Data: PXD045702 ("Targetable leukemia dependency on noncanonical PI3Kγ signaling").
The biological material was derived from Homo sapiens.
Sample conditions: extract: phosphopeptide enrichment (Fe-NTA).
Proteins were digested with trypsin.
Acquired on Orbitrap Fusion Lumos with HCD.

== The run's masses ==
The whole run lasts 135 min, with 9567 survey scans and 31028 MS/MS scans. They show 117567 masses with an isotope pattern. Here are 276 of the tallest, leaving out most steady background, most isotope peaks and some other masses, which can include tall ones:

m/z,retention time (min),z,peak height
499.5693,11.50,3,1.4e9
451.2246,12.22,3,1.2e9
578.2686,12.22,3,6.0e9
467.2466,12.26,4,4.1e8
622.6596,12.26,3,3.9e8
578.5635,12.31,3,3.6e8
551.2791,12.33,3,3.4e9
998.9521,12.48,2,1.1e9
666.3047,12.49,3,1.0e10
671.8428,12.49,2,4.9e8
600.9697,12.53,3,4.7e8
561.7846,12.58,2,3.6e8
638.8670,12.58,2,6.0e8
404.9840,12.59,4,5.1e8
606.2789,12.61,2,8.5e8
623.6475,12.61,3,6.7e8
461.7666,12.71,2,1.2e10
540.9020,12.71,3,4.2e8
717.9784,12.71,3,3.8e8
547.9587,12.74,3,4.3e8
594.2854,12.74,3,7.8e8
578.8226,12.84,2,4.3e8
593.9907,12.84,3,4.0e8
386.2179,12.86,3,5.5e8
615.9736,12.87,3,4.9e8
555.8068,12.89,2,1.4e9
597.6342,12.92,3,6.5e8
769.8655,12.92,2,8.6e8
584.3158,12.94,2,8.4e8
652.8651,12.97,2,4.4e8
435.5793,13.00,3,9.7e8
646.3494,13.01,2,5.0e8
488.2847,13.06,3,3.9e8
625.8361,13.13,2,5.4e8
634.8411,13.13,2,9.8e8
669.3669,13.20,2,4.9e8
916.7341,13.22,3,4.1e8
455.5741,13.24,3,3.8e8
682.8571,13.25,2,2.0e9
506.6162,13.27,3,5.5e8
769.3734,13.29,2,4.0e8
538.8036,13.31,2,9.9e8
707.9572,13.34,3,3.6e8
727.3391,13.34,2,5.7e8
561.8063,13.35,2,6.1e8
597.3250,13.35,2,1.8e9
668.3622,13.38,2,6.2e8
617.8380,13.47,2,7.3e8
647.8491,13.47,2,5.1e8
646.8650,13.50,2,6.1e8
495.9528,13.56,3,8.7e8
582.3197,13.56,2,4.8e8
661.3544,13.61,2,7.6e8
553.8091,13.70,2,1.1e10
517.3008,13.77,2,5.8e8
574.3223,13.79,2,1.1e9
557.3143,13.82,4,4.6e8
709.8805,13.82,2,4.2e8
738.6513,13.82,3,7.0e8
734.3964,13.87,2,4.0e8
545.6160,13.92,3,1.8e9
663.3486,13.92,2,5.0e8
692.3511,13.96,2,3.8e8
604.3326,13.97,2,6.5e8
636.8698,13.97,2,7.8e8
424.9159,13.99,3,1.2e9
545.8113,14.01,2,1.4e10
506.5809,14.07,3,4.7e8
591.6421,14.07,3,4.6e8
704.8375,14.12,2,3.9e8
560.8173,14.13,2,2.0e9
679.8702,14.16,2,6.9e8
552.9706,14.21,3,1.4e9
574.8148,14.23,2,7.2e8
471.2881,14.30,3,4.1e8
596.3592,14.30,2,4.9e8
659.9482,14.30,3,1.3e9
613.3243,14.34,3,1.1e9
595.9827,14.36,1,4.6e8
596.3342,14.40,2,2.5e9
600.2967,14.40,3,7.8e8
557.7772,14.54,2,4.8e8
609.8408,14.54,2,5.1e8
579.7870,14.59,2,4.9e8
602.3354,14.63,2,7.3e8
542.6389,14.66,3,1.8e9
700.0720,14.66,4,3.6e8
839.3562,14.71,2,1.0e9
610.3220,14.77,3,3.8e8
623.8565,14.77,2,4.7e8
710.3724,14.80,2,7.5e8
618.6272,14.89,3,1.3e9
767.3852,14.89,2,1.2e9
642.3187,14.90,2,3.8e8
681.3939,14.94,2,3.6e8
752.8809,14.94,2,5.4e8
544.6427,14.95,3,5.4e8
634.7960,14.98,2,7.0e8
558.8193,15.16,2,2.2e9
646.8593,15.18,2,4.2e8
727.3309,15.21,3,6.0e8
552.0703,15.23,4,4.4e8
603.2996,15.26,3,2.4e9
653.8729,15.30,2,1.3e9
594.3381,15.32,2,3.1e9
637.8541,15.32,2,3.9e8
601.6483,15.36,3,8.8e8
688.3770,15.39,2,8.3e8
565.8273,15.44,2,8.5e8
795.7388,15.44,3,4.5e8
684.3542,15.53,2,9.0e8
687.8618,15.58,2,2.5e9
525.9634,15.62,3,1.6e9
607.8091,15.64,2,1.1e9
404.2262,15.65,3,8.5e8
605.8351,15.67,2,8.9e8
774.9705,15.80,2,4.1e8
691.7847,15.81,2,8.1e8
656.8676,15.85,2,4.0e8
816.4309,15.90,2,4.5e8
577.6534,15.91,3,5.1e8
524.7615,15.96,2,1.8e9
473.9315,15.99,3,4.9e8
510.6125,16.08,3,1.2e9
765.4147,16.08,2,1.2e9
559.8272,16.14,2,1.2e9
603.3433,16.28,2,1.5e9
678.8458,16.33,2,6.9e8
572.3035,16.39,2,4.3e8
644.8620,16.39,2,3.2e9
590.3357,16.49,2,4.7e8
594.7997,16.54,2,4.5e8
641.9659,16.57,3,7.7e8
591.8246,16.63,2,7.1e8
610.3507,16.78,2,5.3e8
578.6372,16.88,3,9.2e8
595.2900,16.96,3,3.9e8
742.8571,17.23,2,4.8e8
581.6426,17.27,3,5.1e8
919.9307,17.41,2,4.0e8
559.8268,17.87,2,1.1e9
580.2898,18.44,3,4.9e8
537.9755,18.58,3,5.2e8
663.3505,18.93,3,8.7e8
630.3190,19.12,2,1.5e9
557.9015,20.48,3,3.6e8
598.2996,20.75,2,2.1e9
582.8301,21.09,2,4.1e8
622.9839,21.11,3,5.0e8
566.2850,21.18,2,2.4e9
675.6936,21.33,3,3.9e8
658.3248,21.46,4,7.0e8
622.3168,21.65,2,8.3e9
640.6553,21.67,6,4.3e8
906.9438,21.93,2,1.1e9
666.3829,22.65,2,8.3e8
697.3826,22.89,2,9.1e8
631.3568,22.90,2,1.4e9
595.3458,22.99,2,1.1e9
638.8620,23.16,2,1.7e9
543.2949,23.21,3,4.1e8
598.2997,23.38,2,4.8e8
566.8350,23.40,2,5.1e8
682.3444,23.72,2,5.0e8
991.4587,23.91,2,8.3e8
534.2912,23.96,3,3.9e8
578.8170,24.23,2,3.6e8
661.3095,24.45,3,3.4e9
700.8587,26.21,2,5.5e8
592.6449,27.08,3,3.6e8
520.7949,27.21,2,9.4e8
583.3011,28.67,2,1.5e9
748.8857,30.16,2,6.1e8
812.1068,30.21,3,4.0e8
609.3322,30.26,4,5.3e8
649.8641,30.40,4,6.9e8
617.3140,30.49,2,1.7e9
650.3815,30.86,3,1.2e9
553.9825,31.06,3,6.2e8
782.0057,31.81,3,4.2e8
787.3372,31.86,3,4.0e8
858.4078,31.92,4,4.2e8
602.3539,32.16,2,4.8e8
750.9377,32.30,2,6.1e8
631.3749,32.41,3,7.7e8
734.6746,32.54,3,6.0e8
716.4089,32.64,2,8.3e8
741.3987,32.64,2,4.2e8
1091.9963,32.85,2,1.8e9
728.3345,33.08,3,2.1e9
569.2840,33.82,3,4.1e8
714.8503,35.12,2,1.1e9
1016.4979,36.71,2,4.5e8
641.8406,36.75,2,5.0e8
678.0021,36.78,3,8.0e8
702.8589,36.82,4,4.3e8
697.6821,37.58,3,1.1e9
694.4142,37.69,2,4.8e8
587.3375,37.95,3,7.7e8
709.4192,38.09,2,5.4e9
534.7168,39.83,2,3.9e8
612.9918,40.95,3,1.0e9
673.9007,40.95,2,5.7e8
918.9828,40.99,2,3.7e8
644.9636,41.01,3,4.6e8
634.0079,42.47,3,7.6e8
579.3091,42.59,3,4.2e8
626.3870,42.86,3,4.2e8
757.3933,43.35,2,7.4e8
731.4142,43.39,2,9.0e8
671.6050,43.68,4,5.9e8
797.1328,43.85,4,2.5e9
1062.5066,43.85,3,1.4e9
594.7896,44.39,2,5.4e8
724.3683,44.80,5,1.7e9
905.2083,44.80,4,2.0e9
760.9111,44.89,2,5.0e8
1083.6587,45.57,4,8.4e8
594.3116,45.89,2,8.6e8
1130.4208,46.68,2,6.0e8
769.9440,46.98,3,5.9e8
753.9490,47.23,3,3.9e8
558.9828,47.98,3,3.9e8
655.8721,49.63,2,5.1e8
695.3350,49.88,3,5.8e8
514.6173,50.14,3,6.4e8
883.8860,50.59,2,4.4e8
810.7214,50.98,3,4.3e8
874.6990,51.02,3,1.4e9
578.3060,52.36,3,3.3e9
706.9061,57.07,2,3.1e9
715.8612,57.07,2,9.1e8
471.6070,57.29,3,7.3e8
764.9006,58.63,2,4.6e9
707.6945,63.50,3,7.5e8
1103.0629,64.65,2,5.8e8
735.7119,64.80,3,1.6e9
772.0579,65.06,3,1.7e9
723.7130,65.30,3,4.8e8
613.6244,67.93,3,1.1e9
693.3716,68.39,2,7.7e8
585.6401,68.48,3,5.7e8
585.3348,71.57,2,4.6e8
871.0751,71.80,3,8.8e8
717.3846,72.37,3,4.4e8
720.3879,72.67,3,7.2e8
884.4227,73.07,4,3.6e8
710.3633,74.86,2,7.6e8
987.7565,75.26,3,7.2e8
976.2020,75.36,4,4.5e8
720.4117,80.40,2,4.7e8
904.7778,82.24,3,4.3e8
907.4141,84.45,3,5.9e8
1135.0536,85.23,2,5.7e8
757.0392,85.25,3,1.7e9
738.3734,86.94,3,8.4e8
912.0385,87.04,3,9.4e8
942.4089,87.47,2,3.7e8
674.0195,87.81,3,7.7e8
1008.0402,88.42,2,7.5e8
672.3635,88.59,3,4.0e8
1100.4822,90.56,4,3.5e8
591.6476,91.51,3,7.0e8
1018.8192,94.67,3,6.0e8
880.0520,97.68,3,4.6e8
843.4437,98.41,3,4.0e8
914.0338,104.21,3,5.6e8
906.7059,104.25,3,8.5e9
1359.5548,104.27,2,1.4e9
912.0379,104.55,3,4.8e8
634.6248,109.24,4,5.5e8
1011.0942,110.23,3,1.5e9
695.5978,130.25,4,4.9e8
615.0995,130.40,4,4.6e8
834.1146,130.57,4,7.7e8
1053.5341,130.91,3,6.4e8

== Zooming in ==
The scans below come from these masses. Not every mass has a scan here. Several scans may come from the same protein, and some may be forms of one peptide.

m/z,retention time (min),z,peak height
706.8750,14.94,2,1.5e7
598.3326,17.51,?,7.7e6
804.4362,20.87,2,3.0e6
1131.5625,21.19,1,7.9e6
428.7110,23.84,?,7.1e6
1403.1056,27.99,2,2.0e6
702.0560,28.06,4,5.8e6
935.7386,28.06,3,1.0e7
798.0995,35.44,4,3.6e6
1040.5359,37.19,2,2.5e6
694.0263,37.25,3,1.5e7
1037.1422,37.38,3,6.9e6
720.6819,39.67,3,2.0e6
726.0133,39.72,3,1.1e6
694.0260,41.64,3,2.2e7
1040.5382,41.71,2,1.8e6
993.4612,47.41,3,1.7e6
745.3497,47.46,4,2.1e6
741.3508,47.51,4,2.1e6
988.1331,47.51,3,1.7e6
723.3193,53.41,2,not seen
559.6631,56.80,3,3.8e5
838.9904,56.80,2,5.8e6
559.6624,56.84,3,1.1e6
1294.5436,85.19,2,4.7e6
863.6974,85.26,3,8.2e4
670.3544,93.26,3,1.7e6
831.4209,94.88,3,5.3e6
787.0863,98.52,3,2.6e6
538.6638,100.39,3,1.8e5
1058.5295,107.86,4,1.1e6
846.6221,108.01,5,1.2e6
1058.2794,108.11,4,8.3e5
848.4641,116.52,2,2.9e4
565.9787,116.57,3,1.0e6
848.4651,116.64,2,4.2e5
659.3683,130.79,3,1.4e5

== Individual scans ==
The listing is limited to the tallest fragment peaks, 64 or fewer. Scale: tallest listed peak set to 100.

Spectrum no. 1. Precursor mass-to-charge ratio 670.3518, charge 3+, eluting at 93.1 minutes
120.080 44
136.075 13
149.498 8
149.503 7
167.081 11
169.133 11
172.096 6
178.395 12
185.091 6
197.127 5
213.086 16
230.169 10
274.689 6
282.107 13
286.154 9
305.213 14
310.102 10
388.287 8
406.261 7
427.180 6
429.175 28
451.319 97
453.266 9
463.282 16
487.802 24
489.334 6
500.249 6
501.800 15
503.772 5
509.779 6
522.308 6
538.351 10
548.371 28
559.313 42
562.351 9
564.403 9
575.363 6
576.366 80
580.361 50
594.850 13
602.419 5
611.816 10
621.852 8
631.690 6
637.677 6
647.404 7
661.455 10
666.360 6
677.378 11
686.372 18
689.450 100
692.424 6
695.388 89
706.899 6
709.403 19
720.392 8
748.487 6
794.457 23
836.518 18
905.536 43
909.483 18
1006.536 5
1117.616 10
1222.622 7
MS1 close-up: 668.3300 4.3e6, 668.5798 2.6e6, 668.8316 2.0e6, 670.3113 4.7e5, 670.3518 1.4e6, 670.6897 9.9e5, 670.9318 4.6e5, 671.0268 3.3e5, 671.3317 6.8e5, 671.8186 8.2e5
Match: (+304.21)-TGLLFS(+79.97)PDVDEK(+304.21), 0.99
From: Rho GTPase-activating protein 11A (ARHGAP11A, Q6P4F7)
Assignments: y1 451.32; y2 580.36; y3 695.39; y4 794.46; y5 909.48; y6 1006.54; y6^2+ 503.77; b1 406.26; b2 463.28; b3 576.37; b4 689.45; b5 836.52; y2-H2O 562.35; y3-H2O 677.38; y8-H3PO4 1222.62; y8-H3PO4^2+ 611.82; b6-H3PO4 905.54; b8-H3PO4 1117.62; a3 548.37; a4 661.46; internal PD-CO 185.09; internal PD 213.09; internal PDVD 427.18; imm. F 120.08; intact tag 305.21

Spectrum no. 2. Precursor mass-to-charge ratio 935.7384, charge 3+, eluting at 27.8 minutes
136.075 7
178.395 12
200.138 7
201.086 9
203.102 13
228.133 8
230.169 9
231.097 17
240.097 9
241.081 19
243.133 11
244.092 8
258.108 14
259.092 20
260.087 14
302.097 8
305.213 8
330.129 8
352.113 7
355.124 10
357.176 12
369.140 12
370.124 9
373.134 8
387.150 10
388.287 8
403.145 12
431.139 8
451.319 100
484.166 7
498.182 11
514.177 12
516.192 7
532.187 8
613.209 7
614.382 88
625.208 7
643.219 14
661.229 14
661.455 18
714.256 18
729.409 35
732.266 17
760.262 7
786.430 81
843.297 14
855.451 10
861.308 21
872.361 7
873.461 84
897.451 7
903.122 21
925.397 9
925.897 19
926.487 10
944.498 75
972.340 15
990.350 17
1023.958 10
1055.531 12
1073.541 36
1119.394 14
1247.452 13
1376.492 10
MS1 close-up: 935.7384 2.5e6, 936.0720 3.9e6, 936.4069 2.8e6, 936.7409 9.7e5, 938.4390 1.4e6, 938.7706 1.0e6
Match: TEGDEEAEEEQEENLEASGDYK(+304.21), 0.99
From: X-ray repair cross-complementing protein 6 (XRCC6, P12956)
Assignments: y1 451.32; y2 614.38; y3 729.41; y4 786.43; y5 873.46; y6 944.50; y7 1073.54; b2 231.10; b4 403.15; b5 532.19; b6 661.23; b7 732.27; b8 861.31; b9 990.35; b10 1119.39; b11 1247.45; b12 1376.49; y5-H2O 855.45; y6-H2O 926.49; y7-H2O 1055.53; b5-H2O 514.18; b6-H2O 643.22; b7-H2O 714.26; b8-H2O 843.30; b9-H2O 972.34; a2 203.10; internal NL-CO 200.14; internal EA 201.09; internal NL 228.13; internal EQ-H2O 240.10; internal EE-H2O 241.08; internal LE 243.13; internal EN 244.09; internal EQ 258.11; internal EE 259.09; internal SGD 260.09; internal EGD 302.10; internal EEA 330.13; internal EEN-H2O 355.12; internal ENL 357.18; internal EEQ-H2O 369.14; internal EEN 373.13; internal EEQ 387.15; internal EGDE 431.14; internal EEEQ 516.19; imm. Y 136.08; intact tag 305.21

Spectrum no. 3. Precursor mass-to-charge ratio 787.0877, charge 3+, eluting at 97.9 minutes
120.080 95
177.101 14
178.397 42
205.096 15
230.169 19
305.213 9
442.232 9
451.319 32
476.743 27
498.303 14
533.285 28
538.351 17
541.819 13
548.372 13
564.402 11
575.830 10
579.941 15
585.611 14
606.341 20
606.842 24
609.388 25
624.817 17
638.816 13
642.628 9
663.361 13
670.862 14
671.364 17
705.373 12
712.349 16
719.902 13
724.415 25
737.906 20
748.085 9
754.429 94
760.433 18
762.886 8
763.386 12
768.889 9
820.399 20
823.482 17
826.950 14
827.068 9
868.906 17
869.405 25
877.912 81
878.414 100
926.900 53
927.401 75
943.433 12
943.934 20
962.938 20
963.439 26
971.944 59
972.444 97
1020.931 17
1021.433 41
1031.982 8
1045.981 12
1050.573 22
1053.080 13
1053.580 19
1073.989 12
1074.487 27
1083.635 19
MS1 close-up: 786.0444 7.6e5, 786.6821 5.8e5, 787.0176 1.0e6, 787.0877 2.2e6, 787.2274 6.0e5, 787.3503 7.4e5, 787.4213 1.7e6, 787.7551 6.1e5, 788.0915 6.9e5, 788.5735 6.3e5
Match: (+304.21)-YSGRDS(+79.97)LIFLVDASK(+304.21), 0.95
From: X-ray repair cross-complementing protein 6 (XRCC6, P12956)
Assignments: y1 451.32; y2 538.35; y3 609.39; y4 724.42; y5 823.48; y7 1083.64; b5^2+ 442.23; b8^2+ 638.82; b9^2+ 712.35; b10^2+ 768.89; b6-H3PO4^2+ 476.74; b7-H3PO4^2+ 533.29; b9-H3PO4^2+ 663.36; b10-H3PO4^2+ 719.90; b12-H3PO4^2+ 826.95; precursor-H3PO4^3+ 754.43; imm. F 120.08; intact tag 305.21

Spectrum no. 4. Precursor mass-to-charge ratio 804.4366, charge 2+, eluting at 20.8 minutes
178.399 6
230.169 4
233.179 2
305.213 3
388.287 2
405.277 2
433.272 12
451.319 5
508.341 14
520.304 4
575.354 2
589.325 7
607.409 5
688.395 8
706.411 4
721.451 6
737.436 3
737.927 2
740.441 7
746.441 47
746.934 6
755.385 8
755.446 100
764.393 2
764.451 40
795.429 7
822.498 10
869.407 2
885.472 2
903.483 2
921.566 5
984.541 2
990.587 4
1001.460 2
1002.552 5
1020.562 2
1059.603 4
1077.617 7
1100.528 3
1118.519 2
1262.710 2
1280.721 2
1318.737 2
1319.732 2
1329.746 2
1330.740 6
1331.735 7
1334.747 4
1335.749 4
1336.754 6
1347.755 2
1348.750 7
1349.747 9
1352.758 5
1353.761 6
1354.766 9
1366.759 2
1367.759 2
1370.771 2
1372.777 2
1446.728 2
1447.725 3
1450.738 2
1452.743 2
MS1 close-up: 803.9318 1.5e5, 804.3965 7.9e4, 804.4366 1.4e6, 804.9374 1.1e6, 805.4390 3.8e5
Match: (+304.21)-QSS(+79.97)VTNVGK(+304.21), 0.98
From: Rho GTPase-activating protein 11A (ARHGAP11A, Q6P4F7)
Assignments: y1 451.32; y2 508.34; y3 607.41; y4 721.45; y5 822.50; y6 921.57; b1 433.27; b2 520.30; b6 1001.46; b7 1100.53; y7-H3PO4 990.59; y8-H3PO4 1077.62; b3-H3PO4 589.33; b4-H3PO4 688.40; b5-H2O 869.41; b6-H3PO4 903.48; b7-H3PO4 1002.55; a1 405.28; precursor-H3PO4^2+ 755.45; precursor-H2O^2+ 795.43; intact tag 305.21

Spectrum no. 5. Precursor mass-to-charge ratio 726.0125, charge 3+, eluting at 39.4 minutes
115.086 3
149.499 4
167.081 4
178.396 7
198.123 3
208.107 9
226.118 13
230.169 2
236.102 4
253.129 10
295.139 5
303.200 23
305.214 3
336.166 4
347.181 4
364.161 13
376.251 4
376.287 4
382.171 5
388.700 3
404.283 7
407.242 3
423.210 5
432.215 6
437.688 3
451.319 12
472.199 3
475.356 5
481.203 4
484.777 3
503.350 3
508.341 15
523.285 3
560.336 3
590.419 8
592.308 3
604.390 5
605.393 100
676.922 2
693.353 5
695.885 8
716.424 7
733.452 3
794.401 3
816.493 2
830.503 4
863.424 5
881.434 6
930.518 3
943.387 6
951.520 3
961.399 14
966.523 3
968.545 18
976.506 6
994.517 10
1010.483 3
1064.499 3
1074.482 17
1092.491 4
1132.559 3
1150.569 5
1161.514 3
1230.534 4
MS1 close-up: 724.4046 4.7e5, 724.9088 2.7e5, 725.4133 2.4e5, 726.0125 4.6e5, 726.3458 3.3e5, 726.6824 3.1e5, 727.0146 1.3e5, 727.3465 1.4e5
Match: (+304.21)-AM(+15.99)S(+79.97)TTSISS(+79.97)PQPGK(+304.21), 0.50; else (+304.21)-AM(+15.99)S(+79.97)TTSIS(+79.97)SPQPGK(+304.21), 0.20; else (+304.21)-AM(+15.99)ST(+79.97)TSISS(+79.97)PQPGK(+304.21), 0.10; else (+304.21)-AM(+15.99)STT(+79.97)SISS(+79.97)PQPGK(+304.21), 0.05
Localization is not certain.
From: Drebrin-like protein (DBNL, Q9UJU6)
Assignments, taking the likeliest candidate: y1 451.32; y2 508.34; y3 605.39; y3^2+ 303.20; y4 733.45; y5 830.50; y10^2+ 693.35; b1 376.25; b2 523.29; b7 1092.49; y4-NH3 716.42; y5-NH3^2+ 407.24; b3-H3PO4 592.31; b5-H3PO4 794.40; b6-H3PO4 881.43; b6-H2O 961.40; b7-H3PO4 994.52; b7-H2O 1074.48; b8-H2O 1161.51; a7 1064.50; internal PQ-CO 198.12; internal PQ 226.12; intact tag 305.21

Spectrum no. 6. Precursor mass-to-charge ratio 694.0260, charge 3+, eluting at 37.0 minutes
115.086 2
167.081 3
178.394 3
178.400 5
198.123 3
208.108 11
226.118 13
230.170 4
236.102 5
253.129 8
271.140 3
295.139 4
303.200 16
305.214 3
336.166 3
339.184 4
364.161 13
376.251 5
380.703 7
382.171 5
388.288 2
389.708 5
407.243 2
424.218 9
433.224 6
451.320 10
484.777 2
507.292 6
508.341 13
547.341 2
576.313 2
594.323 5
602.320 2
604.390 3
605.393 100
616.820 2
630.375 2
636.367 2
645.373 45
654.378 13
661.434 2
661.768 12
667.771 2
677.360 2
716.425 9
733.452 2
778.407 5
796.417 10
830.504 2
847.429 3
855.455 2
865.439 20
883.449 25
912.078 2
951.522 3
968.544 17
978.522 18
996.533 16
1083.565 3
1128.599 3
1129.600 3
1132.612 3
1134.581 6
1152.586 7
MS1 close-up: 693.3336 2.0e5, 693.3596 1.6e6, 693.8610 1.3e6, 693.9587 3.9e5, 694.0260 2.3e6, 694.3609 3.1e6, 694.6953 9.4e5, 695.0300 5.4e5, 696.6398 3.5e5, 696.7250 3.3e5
Match: (+304.21)-AMSTTSISS(+79.97)PQPGK(+304.21), 0.98
From: Drebrin-like protein (DBNL, Q9UJU6)
Assignments: y1 451.32; y2 508.34; y3 605.39; y3^2+ 303.20; y4 733.45; y5 830.50; b1 376.25; b2 507.29; b3 594.32; b5 796.42; b6 883.45; b7 996.53; b8 1083.57; y4-NH3 716.43; y5-NH3^2+ 407.24; b3-H2O 576.31; b4-H2O 677.36; b5-H2O 778.41; b6-H2O 865.44; b7-H2O 978.52; b9-H3PO4 1152.59; a6 855.46; a7 968.54; internal PQ-CO 198.12; internal PQ 226.12; intact tag 305.21

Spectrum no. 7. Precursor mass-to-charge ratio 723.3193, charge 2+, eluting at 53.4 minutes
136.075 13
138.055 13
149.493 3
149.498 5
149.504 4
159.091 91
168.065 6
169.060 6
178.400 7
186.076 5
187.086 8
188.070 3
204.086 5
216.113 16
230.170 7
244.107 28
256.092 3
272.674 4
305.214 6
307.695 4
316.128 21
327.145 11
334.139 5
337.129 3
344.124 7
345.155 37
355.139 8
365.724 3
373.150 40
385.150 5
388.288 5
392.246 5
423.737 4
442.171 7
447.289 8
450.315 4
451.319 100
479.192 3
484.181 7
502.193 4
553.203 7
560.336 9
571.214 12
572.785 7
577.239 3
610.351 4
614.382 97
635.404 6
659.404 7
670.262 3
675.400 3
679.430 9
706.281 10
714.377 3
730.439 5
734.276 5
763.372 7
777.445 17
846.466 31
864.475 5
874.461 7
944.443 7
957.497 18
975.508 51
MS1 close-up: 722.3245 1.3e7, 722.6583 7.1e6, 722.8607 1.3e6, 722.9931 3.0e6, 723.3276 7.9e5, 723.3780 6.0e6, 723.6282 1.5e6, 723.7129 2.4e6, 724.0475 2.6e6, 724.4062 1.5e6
Match: (+42.01)-SGWES(+79.97)YYK(+304.21), 0.99
From: X-ray repair cross-complementing protein 6 (XRCC6, P12956)
Assignments: y1 451.32; y2 614.38; y3 777.45; y4 944.44; b3 373.15; b4 502.19; y4-H3PO4 846.47; y4-H3PO4^2+ 423.74; y5-H3PO4 975.51; b2-H2O 169.06; b3-H2O 355.14; b4-H2O 484.18; b5-H3PO4 571.21; b6-H3PO4 734.28; a3 345.16; internal GW-CO 216.11; internal GW 244.11; internal WE 316.13; imm. Y 136.08; imm. W 159.09; intact tag 305.21

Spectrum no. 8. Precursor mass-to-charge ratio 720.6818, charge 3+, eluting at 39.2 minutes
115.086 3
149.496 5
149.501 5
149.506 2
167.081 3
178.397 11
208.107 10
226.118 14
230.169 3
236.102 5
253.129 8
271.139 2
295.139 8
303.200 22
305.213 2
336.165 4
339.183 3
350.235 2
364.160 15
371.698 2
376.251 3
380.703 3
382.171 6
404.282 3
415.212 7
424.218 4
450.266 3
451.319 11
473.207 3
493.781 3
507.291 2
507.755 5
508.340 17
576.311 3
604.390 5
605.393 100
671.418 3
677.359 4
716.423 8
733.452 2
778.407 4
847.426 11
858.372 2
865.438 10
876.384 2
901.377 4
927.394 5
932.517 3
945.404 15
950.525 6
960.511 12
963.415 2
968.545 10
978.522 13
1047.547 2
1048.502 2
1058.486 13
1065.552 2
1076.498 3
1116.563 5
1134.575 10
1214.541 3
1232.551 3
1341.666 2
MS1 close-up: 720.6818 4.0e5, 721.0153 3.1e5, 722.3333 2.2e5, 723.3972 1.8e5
Compared with scan 6, this peptide measures about 79.97 Da heavier. The peaks in common include scan 6's b1, b2, y1, y2, y3, y3^2+ and y4. Shifted by that mass: scan 6's b5 to 876.38, b6 to 963.42, b7 to 1076.50.
Match: (+304.21)-AMS(+79.97)TTSISS(+79.97)PQPGK(+304.21), 0.90; else (+304.21)-AMST(+79.97)TSISS(+79.97)PQPGK(+304.21), 0.05
Localization is not certain.
From: Drebrin-like protein (DBNL, Q9UJU6)
Assignments, taking the likeliest candidate: y1 451.32; y2 508.34; y3 605.39; y3^2+ 303.20; y4 733.45; b1 376.25; b2 507.29; b5 876.38; b6 963.42; b7 1076.50; y4-NH3 716.42; y6-H3PO4^2+ 450.27; y7-H3PO4^2+ 493.78; b3-H3PO4 576.31; b4-H3PO4 677.36; b5-H3PO4 778.41; b5-H2O 858.37; b6-H3PO4 865.44; b6-H2O 945.40; b7-H3PO4 978.52; b7-H2O 1058.49; b8-H3PO4 1065.55; b9-H3PO4 1232.55; a7 1048.50; internal PQ 226.12; intact tag 305.21

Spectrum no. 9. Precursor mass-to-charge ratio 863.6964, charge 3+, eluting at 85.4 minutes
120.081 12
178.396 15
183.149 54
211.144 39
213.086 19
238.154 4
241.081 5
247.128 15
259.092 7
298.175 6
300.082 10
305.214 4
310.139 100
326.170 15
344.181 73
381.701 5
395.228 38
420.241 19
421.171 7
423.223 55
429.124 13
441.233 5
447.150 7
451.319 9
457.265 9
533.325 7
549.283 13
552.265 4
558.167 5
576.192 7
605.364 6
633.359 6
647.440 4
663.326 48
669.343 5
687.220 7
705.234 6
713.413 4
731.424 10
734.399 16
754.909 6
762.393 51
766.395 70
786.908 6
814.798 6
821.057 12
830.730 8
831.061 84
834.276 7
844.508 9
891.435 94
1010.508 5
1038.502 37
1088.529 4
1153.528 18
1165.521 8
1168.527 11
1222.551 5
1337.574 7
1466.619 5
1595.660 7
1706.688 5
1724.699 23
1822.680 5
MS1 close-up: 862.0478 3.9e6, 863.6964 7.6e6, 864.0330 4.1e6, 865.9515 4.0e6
Match: (+304.21)-DENVEFDS(+79.97)DEEEPPDLPLD as its M+1 isotope, 0.98
From: Sodium channel modifier 1 (SCNM1, Q9BWG6)
Assignments: y2 247.13; y3 344.18; y4 457.27; y6 669.34; y7 766.40; b1 420.24; b2 549.28; b3 663.33; b4 762.39; b5 891.44; b6 1038.50; b7 1153.53; b12 1822.68; y3-H2O 326.17; b8-H3PO4 1222.55; b9-H3PO4 1337.57; b10-H3PO4 1466.62; b11-H3PO4 1595.66; b12-H3PO4 1724.70; a4 734.40; a6 1010.51; internal LP-CO 183.15; internal LP 211.14; internal PD 213.09; internal EE-H2O 241.08; internal EE 259.09; internal PPD 310.14; internal PPDL 423.22; internal PPDLPL 633.36; imm. F 120.08; intact tag 305.21

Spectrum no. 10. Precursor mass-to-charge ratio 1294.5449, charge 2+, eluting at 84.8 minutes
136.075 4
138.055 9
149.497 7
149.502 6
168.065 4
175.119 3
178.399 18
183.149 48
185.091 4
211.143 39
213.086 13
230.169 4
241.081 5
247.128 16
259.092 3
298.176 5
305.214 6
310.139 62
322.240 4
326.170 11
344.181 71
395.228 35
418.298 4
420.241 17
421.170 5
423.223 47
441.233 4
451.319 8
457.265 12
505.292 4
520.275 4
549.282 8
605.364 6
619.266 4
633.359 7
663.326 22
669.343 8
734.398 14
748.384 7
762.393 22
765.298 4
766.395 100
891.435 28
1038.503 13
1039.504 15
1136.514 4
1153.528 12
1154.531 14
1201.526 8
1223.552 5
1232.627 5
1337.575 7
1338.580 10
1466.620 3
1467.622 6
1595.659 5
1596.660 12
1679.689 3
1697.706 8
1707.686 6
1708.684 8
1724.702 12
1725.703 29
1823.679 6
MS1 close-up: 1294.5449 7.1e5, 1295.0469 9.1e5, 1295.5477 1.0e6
Match: (+304.21)-DENVEFDS(+79.97)DEEEPPDLPLD, 0.99
From: Sodium channel modifier 1 (SCNM1, Q9BWG6)
Assignments: y2 247.13; y3 344.18; y4 457.27; y6 669.34; y7 766.40; b1 420.24; b2 549.28; b3 663.33; b4 762.39; b5 891.44; b6 1038.50; b7 1153.53; y3-H2O 326.17; y7-H2O 748.38; b7-NH3 1136.51; b9-H3PO4 1337.58; b10-H3PO4 1466.62; b11-H3PO4 1595.66; b12-H3PO4 1724.70; a4 734.40; internal LP-CO 183.15; internal PD-CO 185.09; internal LP 211.14; internal PD 213.09; internal EE-H2O 241.08; internal EE 259.09; internal PPD 310.14; internal PPDL 423.22; internal PPDLP 520.28; internal PPDLPL 633.36; intact tag 305.21; b6 isotope 1039.50; b7 isotope 1154.53; b9-H3PO4 isotope 1338.58

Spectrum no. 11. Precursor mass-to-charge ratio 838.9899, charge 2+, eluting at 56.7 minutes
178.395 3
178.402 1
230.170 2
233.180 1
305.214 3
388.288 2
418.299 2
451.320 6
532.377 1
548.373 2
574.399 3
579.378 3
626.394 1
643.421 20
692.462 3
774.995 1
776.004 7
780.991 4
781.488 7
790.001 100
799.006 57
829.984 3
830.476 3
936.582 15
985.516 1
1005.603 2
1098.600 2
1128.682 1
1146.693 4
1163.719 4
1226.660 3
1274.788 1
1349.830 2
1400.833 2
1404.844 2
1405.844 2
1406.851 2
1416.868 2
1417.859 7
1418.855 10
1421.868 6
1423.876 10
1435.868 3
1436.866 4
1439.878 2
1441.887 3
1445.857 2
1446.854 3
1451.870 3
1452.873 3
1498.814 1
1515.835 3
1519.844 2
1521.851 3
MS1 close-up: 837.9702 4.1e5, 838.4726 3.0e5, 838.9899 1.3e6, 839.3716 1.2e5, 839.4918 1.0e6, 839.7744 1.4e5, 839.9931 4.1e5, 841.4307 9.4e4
Match: (+304.21)-LRS(+79.97)PFLQK(+304.21), 0.99
From: Drebrin-like protein (DBNL, Q9UJU6)
Assignments: y1 451.32; y2 579.38; y3 692.46; y5 936.58; b1 418.30; b2 574.40; b5 985.52; b6 1098.60; b7 1226.66; y6-H3PO4 1005.60; b3-H3PO4 643.42; b7-H3PO4 1128.68; precursor-H3PO4^2+ 790.00; precursor-H2O^2+ 829.98; precursor-NH3^2+ 830.48; intact tag 305.21

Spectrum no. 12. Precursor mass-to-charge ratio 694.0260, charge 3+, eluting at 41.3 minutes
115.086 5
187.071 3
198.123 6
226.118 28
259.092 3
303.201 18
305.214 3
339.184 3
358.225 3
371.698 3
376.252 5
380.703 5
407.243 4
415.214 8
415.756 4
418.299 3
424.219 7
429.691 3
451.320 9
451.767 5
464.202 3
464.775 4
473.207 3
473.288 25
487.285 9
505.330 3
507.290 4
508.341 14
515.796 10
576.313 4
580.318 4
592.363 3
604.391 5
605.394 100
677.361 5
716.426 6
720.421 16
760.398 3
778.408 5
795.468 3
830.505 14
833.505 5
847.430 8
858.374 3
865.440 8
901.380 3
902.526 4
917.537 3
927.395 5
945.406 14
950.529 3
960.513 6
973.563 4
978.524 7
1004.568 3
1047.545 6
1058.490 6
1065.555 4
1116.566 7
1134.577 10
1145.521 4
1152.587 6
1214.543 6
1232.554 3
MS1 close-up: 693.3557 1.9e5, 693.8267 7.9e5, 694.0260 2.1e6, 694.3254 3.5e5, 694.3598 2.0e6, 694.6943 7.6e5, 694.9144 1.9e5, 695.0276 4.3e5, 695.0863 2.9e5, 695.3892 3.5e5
The same precursor as scan 6, but 4 min later. A modification may sit on another residue here, which would move the fragments between the two sites. Shared peaks include that scan's b1, b2, y1, y2, y3, y3^2+ and y5.
Match: (+304.21)-AMS(+79.97)TTSISSPQPGK(+304.21), 0.85; else (+304.21)-AMST(+79.97)TSISSPQPGK(+304.21), 0.10
Localization is not certain.
From: Drebrin-like protein (DBNL, Q9UJU6)
Assignments, taking the likeliest candidate: y1 451.32; y2 508.34; y3 605.39; y3^2+ 303.20; y5 830.51; y5^2+ 415.76; y6 917.54; y7 1004.57; b1 376.25; b2 507.29; y4-NH3 716.43; y5-NH3^2+ 407.24; b3-H3PO4 576.31; b4-H3PO4 677.36; b5-H3PO4 778.41; b5-H2O 858.37; b6-H3PO4 865.44; b6-H2O 945.41; b7-H3PO4 978.52; b7-H2O 1058.49; b8-H3PO4 1065.56; b8-H2O 1145.52; b9-H3PO4 1152.59; b9-H2O 1232.55; internal PQ-CO 198.12; internal PQ 226.12; intact tag 305.21

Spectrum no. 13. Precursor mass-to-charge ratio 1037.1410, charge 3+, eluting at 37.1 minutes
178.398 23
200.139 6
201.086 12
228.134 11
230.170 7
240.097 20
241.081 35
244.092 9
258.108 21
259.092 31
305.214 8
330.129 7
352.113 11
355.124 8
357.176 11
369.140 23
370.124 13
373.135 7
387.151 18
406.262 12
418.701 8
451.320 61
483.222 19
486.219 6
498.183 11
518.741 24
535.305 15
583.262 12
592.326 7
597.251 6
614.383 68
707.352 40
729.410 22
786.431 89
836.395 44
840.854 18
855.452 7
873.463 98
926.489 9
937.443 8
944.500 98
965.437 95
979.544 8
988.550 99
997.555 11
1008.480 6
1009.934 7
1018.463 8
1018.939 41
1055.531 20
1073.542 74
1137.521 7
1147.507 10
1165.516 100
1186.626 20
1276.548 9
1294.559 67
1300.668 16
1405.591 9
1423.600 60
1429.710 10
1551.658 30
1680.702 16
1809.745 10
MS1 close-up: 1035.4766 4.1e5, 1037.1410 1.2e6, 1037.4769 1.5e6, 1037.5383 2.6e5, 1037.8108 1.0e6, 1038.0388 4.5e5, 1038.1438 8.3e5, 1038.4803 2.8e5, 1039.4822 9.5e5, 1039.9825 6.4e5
Relative to scan 2, the neutral mass is about 304.21 Da heavier. Shared peaks include that scan's y1, y2, y3, y4, y5, y6 and y7. Shifted by that mass: that scan's b2 to 535.31, b4 to 707.35, b5 to 836.40, b6 to 965.44, b8 to 1165.52.
Match: (+304.21)-TEGDEEAEEEQEENLEASGDYK(+304.21), 0.99
From: X-ray repair cross-complementing protein 6 (XRCC6, P12956)
Assignments: y1 451.32; y2 614.38; y3 729.41; y4 786.43; y5 873.46; y6 944.50; y7 1073.54; y8 1186.63; y9 1300.67; y10 1429.71; y17^2+ 1137.52; b1 406.26; b2 535.31; b3 592.33; b4 707.35; b5 836.40; b6 965.44; b8 1165.52; b9 1294.56; b10 1423.60; b11 1551.66; b12 1680.70; b13 1809.75; y5-H2O 855.45; y6-H2O 926.49; y7-H2O 1055.53; b7-H2O 1018.46; b8-H2O 1147.51; b9-H2O 1276.55; b10-H2O 1405.59; a6 937.44; internal NL-CO 200.14; internal EA 201.09; internal NL 228.13; internal EQ-H2O 240.10; internal EE-H2O 241.08; internal EN 244.09; internal EQ 258.11; internal EE 259.09; internal EEA 330.13; internal EEN-H2O 355.12; internal ENL 357.18; internal EEQ-H2O 369.14; internal EEN 373.14; internal EEQ 387.15; internal EENL 486.22; intact tag 305.21

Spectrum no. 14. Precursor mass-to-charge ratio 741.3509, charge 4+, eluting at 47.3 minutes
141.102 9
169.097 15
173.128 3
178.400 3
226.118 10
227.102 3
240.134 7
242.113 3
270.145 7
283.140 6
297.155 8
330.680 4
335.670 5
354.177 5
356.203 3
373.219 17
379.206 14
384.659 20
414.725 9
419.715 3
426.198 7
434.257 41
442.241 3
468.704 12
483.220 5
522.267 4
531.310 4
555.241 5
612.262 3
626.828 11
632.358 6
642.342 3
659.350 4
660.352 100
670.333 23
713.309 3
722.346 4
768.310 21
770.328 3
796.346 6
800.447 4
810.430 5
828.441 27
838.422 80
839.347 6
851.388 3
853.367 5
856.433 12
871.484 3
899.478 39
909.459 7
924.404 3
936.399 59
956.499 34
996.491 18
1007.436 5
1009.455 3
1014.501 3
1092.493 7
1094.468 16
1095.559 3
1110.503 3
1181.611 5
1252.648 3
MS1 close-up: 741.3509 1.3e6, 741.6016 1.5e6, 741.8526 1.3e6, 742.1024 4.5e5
Match: (+304.21)-EPEPAAGPQAEESATVSAPAPMS(+79.97)PTR, 0.99
From: Sodium channel modifier 1 (SCNM1, Q9BWG6)
Assignments: y3 373.22; y6 768.31; y6^2+ 384.66; y7 839.35; y8 936.40; y8^2+ 468.70; y9 1007.44; y10 1094.47; b1 434.26; b2 531.31; b3 660.35; b5 828.44; b6 899.48; b7 956.50; b9 1181.61; b10 1252.65; y4-H3PO4 442.24; y6-H3PO4 670.33; y6-H3PO4^2+ 335.67; y8-H3PO4 838.42; y8-H3PO4^2+ 419.72; y9-H3PO4 909.46; y10-H3PO4 996.49; y11-H3PO4 1095.56; b3-H2O 642.34; b5-H2O 810.43; a3 632.36; a5 800.45; a6 871.48; internal PA-CO 141.10; internal PA 169.10; internal PQ 226.12; internal PE 227.10; internal PAA 240.13; internal GPQ 283.14; internal PQA 297.16; internal AGPQ 354.18; internal PQAE 426.20; internal PAAGPQ 522.27; internal PQAEE 555.24

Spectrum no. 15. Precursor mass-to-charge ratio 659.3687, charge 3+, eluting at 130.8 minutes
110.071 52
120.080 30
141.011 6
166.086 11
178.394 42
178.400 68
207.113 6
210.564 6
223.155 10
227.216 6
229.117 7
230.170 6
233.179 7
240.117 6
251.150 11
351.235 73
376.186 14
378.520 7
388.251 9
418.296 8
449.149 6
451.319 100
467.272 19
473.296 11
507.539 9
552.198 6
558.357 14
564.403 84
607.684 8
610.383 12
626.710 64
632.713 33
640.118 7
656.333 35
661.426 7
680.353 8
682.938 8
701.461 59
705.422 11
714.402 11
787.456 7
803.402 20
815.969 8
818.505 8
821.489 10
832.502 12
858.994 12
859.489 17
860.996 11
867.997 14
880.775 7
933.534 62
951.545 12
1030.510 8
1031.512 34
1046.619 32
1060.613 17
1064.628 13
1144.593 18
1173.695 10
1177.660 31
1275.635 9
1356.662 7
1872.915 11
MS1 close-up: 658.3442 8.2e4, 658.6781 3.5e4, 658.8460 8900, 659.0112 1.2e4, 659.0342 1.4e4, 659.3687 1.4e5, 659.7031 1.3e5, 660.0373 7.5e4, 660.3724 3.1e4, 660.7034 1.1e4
Match: (+304.21)-T(+79.97)GIFLDLMHLK(+304.21), 0.99
From: X-ray repair cross-complementing protein 6 (XRCC6, P12956)
Assignments: y1 451.32; y2 564.40; y3 701.46; y3^2+ 351.24; y4 832.50; y5^2+ 473.30; y6 1060.61; y7 1173.70; b3 656.33; b4 803.40; b6 1031.51; b7 1144.59; b8 1275.64; b3-H3PO4 558.36; b4-H3PO4 705.42; b5-H3PO4 818.51; b6-H3PO4 933.53; b7-H3PO4 1046.62; b8-H3PO4 1177.66; b10-H3PO4^2+ 714.40; precursor-H3PO4^3+ 626.71; internal HL-CO 223.16; internal LD 229.12; internal HL 251.15; internal FLD 376.19; imm. H 110.07; imm. F 120.08

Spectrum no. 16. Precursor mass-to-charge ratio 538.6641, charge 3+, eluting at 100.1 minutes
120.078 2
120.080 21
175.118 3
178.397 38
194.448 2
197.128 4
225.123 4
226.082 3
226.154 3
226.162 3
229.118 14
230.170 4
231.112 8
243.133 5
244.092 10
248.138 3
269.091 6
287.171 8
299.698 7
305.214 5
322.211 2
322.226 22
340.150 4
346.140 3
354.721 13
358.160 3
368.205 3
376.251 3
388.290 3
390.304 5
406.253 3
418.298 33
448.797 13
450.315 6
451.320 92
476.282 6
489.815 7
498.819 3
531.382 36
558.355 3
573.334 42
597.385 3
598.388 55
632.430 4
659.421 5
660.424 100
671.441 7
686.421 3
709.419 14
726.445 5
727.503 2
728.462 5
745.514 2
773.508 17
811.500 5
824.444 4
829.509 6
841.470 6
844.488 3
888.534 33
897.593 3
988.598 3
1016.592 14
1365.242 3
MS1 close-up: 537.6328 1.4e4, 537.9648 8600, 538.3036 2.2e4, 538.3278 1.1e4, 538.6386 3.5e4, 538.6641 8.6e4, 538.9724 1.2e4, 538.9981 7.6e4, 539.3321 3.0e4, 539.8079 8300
Match: (+304.21)-ILELDQFK(+304.21), 0.95
From: X-ray repair cross-complementing protein 6 (XRCC6, P12956)
Assignments: y1 451.32; y1^2+ 226.16; y2 598.39; y2^2+ 299.70; y3 726.45; y4 841.47; b1 418.30; b2 531.38; b3 660.42; b4 773.51; b5 888.53; b6 1016.59; y3-NH3 709.42; y4-NH3 824.44; a1 390.30; a3 632.43; a4 745.51; a6 988.60; internal LE-H2O 225.12; internal LD 229.12; internal LE 243.13; internal DQ 244.09; internal ELD-H2O 340.15; internal ELD 358.16; imm. F 120.08; intact tag 305.21

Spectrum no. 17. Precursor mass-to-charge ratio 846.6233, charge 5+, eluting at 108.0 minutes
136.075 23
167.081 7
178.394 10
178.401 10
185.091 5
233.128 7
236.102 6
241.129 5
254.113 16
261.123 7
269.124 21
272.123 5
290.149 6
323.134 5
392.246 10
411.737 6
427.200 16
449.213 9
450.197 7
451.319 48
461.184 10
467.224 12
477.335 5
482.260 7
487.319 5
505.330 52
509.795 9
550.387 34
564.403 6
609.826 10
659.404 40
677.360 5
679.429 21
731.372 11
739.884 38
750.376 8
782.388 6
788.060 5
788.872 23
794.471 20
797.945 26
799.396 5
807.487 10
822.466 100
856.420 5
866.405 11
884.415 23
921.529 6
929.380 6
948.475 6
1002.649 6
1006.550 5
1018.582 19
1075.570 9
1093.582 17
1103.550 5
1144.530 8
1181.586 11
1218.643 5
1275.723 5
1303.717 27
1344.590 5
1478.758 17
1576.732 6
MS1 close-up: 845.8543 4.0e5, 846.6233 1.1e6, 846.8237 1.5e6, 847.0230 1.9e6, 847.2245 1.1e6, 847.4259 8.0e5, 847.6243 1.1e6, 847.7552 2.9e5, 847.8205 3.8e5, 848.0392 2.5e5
Match: (+304.21)-SIPGYPSSPLPGNPTPPMTPSSSVPYMS(+79.97)PNQEVK(+304.21), 0.90
From: Zinc finger MIZ domain-containing protein 2 (ZMIZ2, Q8NF64)
Assignments: y1 451.32; y2 550.39; y3 679.43; y4 807.49; y5 921.53; y6 1018.58; y6^2+ 509.80; y10 1576.73; y10^2+ 788.87; b1 392.25; b2 505.33; b4 659.40; b5 822.47; b7 1006.55; b8 1093.58; b10 1303.72; y8-H3PO4 1218.64; y8-H3PO4^2+ 609.83; y10-H3PO4 1478.76; y10-H3PO4^2+ 739.88; y19-H3PO4^2+ 1181.59; b2-H2O 487.32; b8-H2O 1075.57; a2 477.34; a5 794.47; a10 1275.72; internal PS-H2O 167.08; internal PS 185.09; internal YP-CO 233.13; internal PSS-H2O 254.11; internal YP 261.12; internal PGN 269.12; internal PSS 272.12; internal TPPM 427.20; internal PGNPT 467.22; internal PSSPL 482.26; imm. Y 136.08

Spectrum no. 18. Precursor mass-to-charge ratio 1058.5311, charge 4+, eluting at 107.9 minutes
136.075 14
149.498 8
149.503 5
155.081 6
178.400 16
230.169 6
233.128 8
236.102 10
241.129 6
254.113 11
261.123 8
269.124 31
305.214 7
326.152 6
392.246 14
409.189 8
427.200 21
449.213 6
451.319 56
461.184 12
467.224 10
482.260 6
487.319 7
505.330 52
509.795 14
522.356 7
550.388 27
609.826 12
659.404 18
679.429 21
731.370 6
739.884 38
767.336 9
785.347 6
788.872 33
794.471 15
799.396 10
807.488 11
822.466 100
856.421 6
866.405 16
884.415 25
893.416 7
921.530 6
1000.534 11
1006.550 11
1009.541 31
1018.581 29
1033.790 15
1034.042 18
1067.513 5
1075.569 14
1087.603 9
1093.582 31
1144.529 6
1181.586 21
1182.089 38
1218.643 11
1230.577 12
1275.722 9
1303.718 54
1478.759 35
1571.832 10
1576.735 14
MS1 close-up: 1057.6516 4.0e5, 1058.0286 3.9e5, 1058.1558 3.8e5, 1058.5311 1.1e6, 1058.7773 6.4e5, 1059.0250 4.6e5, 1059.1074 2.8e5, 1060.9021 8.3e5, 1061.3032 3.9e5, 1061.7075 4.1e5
Match: (+304.21)-SIPGYPSSPLPGNPTPPMTPSSSVPYMS(+79.97)PNQEVK(+304.21) as its M+2 isotope, 0.99
From: Zinc finger MIZ domain-containing protein 2 (ZMIZ2, Q8NF64)
Assignments: y1 451.32; y2 550.39; y3 679.43; y4 807.49; y5 921.53; y6 1018.58; y6^2+ 509.80; y10 1576.74; y10^2+ 788.87; y19^2+ 1230.58; b1 392.25; b2 505.33; b4 659.40; b5 822.47; b7 1006.55; b8 1093.58; b10 1303.72; b13 1571.83; y7-H3PO4 1087.60; y8-H3PO4 1218.64; y8-H3PO4^2+ 609.83; y10-H3PO4 1478.76; y10-H3PO4^2+ 739.88; y19-H3PO4^2+ 1181.59; b2-H2O 487.32; b8-H2O 1075.57; a5 794.47; a10 1275.72; internal PG 155.08; internal YP-CO 233.13; internal YP 261.12; internal PGN 269.12; internal PPM 326.15; internal TPPM 427.20; internal PGNPT 467.22; internal PSSPL 482.26; imm. Y 136.08; intact tag 305.21; y19-H3PO4^2+ isotope 1182.09

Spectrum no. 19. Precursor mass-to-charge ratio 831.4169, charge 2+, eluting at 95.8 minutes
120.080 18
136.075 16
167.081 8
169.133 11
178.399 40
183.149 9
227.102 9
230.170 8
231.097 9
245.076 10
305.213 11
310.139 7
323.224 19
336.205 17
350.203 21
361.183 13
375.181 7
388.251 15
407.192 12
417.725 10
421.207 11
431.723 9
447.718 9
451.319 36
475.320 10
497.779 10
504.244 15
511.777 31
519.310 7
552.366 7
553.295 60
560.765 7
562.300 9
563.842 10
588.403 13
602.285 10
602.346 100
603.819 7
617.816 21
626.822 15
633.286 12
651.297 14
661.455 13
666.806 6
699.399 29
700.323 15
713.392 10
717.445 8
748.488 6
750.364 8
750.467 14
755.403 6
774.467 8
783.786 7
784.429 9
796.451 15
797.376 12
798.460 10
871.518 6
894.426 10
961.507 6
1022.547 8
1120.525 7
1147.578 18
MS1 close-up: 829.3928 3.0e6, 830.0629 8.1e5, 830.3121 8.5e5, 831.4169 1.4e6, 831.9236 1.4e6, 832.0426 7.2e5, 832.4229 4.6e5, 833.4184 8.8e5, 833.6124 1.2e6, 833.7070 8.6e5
Match: no reliable match

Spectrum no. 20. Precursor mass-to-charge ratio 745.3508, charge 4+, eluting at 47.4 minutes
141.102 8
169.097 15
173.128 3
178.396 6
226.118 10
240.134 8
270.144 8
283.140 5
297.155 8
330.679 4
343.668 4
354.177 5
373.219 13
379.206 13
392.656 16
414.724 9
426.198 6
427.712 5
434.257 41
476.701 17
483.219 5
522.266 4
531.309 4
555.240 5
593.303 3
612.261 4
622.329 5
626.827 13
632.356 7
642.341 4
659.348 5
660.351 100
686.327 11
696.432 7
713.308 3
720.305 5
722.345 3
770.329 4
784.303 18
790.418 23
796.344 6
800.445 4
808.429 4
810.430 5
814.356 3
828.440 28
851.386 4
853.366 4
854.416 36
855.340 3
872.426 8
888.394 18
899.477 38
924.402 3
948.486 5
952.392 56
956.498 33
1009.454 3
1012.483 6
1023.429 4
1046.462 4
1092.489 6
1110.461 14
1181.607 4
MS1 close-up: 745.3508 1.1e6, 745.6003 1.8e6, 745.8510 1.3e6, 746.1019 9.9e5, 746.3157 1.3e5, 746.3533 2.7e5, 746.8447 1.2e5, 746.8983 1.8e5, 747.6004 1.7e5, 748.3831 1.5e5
Against scan 14, the neutral mass is about 16.00 Da heavier. Recurring here: scan 14's b1, b2, b3, b5, b6, b7, b9 and y3. Shifted by that mass, divided by the ion's charge: scan 14's y6 to 784.30, y6^2+ to 392.66, y7 to 855.34, y8 to 952.39, y8^2+ to 476.70.
Match: (+304.21)-EPEPAAGPQAEESATVSAPAPM(+15.99)S(+79.97)PTR, 0.99
From: Sodium channel modifier 1 (SCNM1, Q9BWG6)
Assignments: y3 373.22; y6 784.30; y6^2+ 392.66; y7 855.34; y8 952.39; y8^2+ 476.70; y9 1023.43; y10 1110.46; b1 434.26; b2 531.31; b3 660.35; b5 828.44; b6 899.48; b7 956.50; b9 1181.61; y6-H3PO4 686.33; y6-CH4SO 720.31; y6-H3PO4^2+ 343.67; y8-H3PO4 854.42; y8-CH4SO 888.39; y8-H3PO4^2+ 427.71; y10-H3PO4 1012.48; y10-CH4SO 1046.46; b3-H2O 642.34; b5-H2O 810.43; a3 632.36; a5 800.45; internal PA-CO 141.10; internal PA 169.10; internal PQ 226.12; internal PAA 240.13; internal GPQ 283.14; internal PQA 297.16; internal AGPQ 354.18; internal PQAE 426.20; internal PAAGPQ 522.27; internal PQAEE 555.24

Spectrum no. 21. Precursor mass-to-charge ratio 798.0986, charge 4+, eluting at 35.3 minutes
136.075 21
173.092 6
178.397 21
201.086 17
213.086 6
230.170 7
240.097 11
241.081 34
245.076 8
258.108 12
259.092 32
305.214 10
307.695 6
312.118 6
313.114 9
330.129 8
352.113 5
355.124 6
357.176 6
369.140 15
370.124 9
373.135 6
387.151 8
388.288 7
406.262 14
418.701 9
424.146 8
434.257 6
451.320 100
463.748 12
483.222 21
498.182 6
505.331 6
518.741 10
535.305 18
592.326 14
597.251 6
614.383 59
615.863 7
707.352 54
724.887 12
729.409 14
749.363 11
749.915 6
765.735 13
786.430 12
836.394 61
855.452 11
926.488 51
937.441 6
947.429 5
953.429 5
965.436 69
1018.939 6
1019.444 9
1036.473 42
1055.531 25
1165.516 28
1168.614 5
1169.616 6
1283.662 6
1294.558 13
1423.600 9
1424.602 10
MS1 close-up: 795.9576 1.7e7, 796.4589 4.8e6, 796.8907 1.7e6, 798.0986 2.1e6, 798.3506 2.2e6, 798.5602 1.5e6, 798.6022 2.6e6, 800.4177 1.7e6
Relative to scan 13, this peptide measures about 79.96 Da heavier. The peaks in common include scan 13's b6, b8, b9, b10, y1, y2, y3 and y4. Moved by the same mass: that scan's y5 to 953.43.
Match: (+304.21)-TEGDEEAEEEQEENLEAS(+79.97)GDYK(+304.21), 0.99
From: X-ray repair cross-complementing protein 6 (XRCC6, P12956)
Assignments: y1 451.32; y2 614.38; y2^2+ 307.70; y3 729.41; y4 786.43; y5 953.43; b1 406.26; b2 535.31; b3 592.33; b4 707.35; b5 836.39; b6 965.44; b7 1036.47; b8 1165.52; b9 1294.56; b10 1423.60; y5-H3PO4 855.45; y6-H3PO4 926.49; y6-H3PO4^2+ 463.75; y7-H3PO4 1055.53; y8-H3PO4 1168.61; b6-H2O 947.43; a6 937.44; internal EA-CO 173.09; internal EA 201.09; internal EQ-H2O 240.10; internal EE-H2O 241.08; internal DE 245.08; internal EQ 258.11; internal EE 259.09; internal EEA-H2O 312.12; internal EEA 330.13; internal EEN-H2O 355.12; internal ENL 357.18; internal EEQ-H2O 369.14; internal EEN 373.14; internal EEQ 387.15; imm. Y 136.08; intact tag 305.21; y8-H3PO4 isotope 1169.62; b10 isotope 1424.60

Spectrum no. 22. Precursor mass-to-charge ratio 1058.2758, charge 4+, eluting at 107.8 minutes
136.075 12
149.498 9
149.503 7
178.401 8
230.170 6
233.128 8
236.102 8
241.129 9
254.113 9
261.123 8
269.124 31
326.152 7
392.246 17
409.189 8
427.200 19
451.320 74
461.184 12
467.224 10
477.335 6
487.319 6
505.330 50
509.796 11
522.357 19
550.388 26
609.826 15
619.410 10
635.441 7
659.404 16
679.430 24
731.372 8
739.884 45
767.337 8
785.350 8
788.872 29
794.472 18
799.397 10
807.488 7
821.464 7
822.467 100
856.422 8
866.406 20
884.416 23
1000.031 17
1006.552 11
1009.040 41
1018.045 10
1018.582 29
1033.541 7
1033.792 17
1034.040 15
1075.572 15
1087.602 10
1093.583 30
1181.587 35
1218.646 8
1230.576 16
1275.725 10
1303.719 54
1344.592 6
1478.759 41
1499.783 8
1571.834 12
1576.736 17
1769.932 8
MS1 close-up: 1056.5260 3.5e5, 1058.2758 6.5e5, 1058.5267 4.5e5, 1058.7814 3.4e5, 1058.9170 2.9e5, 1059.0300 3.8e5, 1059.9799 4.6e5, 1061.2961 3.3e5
Match: (+304.21)-SIPGYPSSPLPGNPTPPMTPSSSVPYMS(+79.97)PNQEVK(+304.21) as its M+1 isotope, 0.99
From: Zinc finger MIZ domain-containing protein 2 (ZMIZ2, Q8NF64)
Assignments: y1 451.32; y2 550.39; y3 679.43; y4 807.49; y6 1018.58; y6^2+ 509.80; y10 1576.74; y10^2+ 788.87; y19^2+ 1230.58; b1 392.25; b2 505.33; b4 659.40; b5 822.47; b7 1006.55; b8 1093.58; b10 1303.72; b13 1571.83; b15 1769.93; y7-H3PO4 1087.60; y8-H3PO4 1218.65; y8-H3PO4^2+ 609.83; y10-H3PO4 1478.76; y10-H3PO4^2+ 739.88; y19-H3PO4^2+ 1181.59; b2-H2O 487.32; b8-H2O 1075.57; a2 477.34; a5 794.47; a10 1275.73; internal YP-CO 233.13; internal YP 261.12; internal PGN 269.12; internal PPM 326.15; internal TPPM 427.20; internal PGNPT 467.22; imm. Y 136.08

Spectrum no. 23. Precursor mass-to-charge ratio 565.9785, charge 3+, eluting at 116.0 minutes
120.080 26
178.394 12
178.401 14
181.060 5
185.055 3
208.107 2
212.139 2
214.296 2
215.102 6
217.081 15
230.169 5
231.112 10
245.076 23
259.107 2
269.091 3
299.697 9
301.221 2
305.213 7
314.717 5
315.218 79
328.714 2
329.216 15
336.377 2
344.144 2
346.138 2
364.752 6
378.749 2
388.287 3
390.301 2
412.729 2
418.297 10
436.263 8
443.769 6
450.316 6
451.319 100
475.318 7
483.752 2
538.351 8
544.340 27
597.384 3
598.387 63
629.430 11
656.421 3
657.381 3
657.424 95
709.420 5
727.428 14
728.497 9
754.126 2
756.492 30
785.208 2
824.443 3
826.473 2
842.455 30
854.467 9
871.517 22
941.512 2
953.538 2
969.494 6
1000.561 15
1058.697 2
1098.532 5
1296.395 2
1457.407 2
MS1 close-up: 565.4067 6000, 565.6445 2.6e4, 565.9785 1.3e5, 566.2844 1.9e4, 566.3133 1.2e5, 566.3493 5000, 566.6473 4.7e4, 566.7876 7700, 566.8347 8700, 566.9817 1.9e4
Match: (+304.21)-LGS(+79.97)LVDEFK(+304.21), 0.99
From: X-ray repair cross-complementing protein 6 (XRCC6, P12956)
Assignments: y1 451.32; y2 598.39; y2^2+ 299.70; y3 727.43; y4 842.46; b1 418.30; b2 475.32; b5 854.47; b6 969.49; b7 1098.53; y3-H2O 709.42; y4-H2O 824.44; y4-H2O^2+ 412.73; b3-H3PO4 544.34; b4-H3PO4 657.42; b5-H3PO4 756.49; b6-H3PO4 871.52; b7-H3PO4 1000.56; a1 390.30; a5 826.47; internal VD 215.10; internal DE-CO 217.08; internal DE 245.08; internal VDE 344.14; imm. F 120.08; intact tag 305.21

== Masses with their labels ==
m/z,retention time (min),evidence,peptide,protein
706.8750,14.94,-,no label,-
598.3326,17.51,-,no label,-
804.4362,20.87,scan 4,(+304.21)-QSS(+79.97)VTNVGK(+304.21),ARHGAP11A
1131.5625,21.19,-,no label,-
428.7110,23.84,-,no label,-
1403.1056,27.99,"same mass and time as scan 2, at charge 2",TEGDEEAEEEQEENLEASGDYK(+304.21),XRCC6
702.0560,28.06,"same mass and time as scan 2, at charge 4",TEGDEEAEEEQEENLEASGDYK(+304.21),XRCC6
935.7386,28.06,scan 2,TEGDEEAEEEQEENLEASGDYK(+304.21),XRCC6
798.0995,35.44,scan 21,(+304.21)-TEGDEEAEEEQEENLEAS(+79.97)GDYK(+304.21),XRCC6
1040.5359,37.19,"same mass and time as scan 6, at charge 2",(+304.21)-AMSTTSISS(+79.97)PQPGK(+304.21),DBNL
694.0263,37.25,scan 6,(+304.21)-AMSTTSISS(+79.97)PQPGK(+304.21),DBNL
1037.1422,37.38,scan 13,(+304.21)-TEGDEEAEEEQEENLEASGDYK(+304.21),XRCC6
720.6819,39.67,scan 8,(+304.21)-AMS(+79.97)TTSISS(+79.97)PQPGK(+304.21) (site uncertain),DBNL
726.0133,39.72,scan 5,(+304.21)-AM(+15.99)S(+79.97)TTSISS(+79.97)PQPGK(+304.21) (site uncertain),DBNL
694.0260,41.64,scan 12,(+304.21)-AMS(+79.97)TTSISSPQPGK(+304.21) (site uncertain),DBNL
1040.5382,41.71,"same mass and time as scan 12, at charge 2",(+304.21)-AMS(+79.97)TTSISSPQPGK(+304.21) (site uncertain),DBNL
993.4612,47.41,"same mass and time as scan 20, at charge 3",(+304.21)-EPEPAAGPQAEESATVSAPAPM(+15.99)S(+79.97)PTR,SCNM1
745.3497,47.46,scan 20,(+304.21)-EPEPAAGPQAEESATVSAPAPM(+15.99)S(+79.97)PTR,SCNM1
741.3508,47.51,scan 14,(+304.21)-EPEPAAGPQAEESATVSAPAPMS(+79.97)PTR,SCNM1
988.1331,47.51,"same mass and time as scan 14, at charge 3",(+304.21)-EPEPAAGPQAEESATVSAPAPMS(+79.97)PTR,SCNM1
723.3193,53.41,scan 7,(+42.01)-SGWES(+79.97)YYK(+304.21),XRCC6
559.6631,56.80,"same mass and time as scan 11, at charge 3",(+304.21)-LRS(+79.97)PFLQK(+304.21),DBNL
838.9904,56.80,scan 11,(+304.21)-LRS(+79.97)PFLQK(+304.21),DBNL
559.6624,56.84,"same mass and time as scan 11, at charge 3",(+304.21)-LRS(+79.97)PFLQK(+304.21),DBNL
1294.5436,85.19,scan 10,(+304.21)-DENVEFDS(+79.97)DEEEPPDLPLD,SCNM1
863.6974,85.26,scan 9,(+304.21)-DENVEFDS(+79.97)DEEEPPDLPLD as its M+1 isotope,SCNM1
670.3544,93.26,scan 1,(+304.21)-TGLLFS(+79.97)PDVDEK(+304.21),ARHGAP11A
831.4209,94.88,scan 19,no label,-
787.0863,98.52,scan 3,(+304.21)-YSGRDS(+79.97)LIFLVDASK(+304.21),XRCC6
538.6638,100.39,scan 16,(+304.21)-ILELDQFK(+304.21),XRCC6
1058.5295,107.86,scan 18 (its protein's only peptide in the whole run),(+304.21)-SIPGYPSSPLPGNPTPPMTPSSSVPYMS(+79.97)PNQEVK(+304.21) as its M+2 isotope,ZMIZ2 (rests on one peptide)
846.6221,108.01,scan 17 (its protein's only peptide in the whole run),(+304.21)-SIPGYPSSPLPGNPTPPMTPSSSVPYMS(+79.97)PNQEVK(+304.21),ZMIZ2 (rests on one peptide)
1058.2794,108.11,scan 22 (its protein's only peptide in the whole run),(+304.21)-SIPGYPSSPLPGNPTPPMTPSSSVPYMS(+79.97)PNQEVK(+304.21) as its M+1 isotope,ZMIZ2 (rests on one peptide)
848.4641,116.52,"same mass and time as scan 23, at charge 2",(+304.21)-LGS(+79.97)LVDEFK(+304.21),XRCC6
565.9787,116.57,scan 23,(+304.21)-LGS(+79.97)LVDEFK(+304.21),XRCC6
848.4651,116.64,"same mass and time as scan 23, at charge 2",(+304.21)-LGS(+79.97)LVDEFK(+304.21),XRCC6
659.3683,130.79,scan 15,(+304.21)-T(+79.97)GIFLDLMHLK(+304.21),XRCC6

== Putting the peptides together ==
- Scans 1 and 4: 2 peptides of Rho GTPase-activating protein 11A (ARHGAP11A, Q6P4F7). These scans cover residues 479-490 and 618-626 of its 1023 residues.
- Scans 2, 3, 7, 13, 15, 16, 21 and 23: 6 peptides of X-ray repair cross-complementing protein 6 (XRCC6, P12956). These scans cover residues 2-46, 116-123, 196-206 and 518-526 of its 609 residues.
- Scans 5, 6, 8, 11 and 12: 2 peptides of Drebrin-like protein (DBNL, Q9UJU6). These scans cover residues 267-288 of its 430 residues.
- Scans 9, 10, 14 and 20: 2 peptides of Sodium channel modifier 1 (SCNM1, Q9BWG6). These scans cover residues 161-186 and 212-230 of its 230 residues.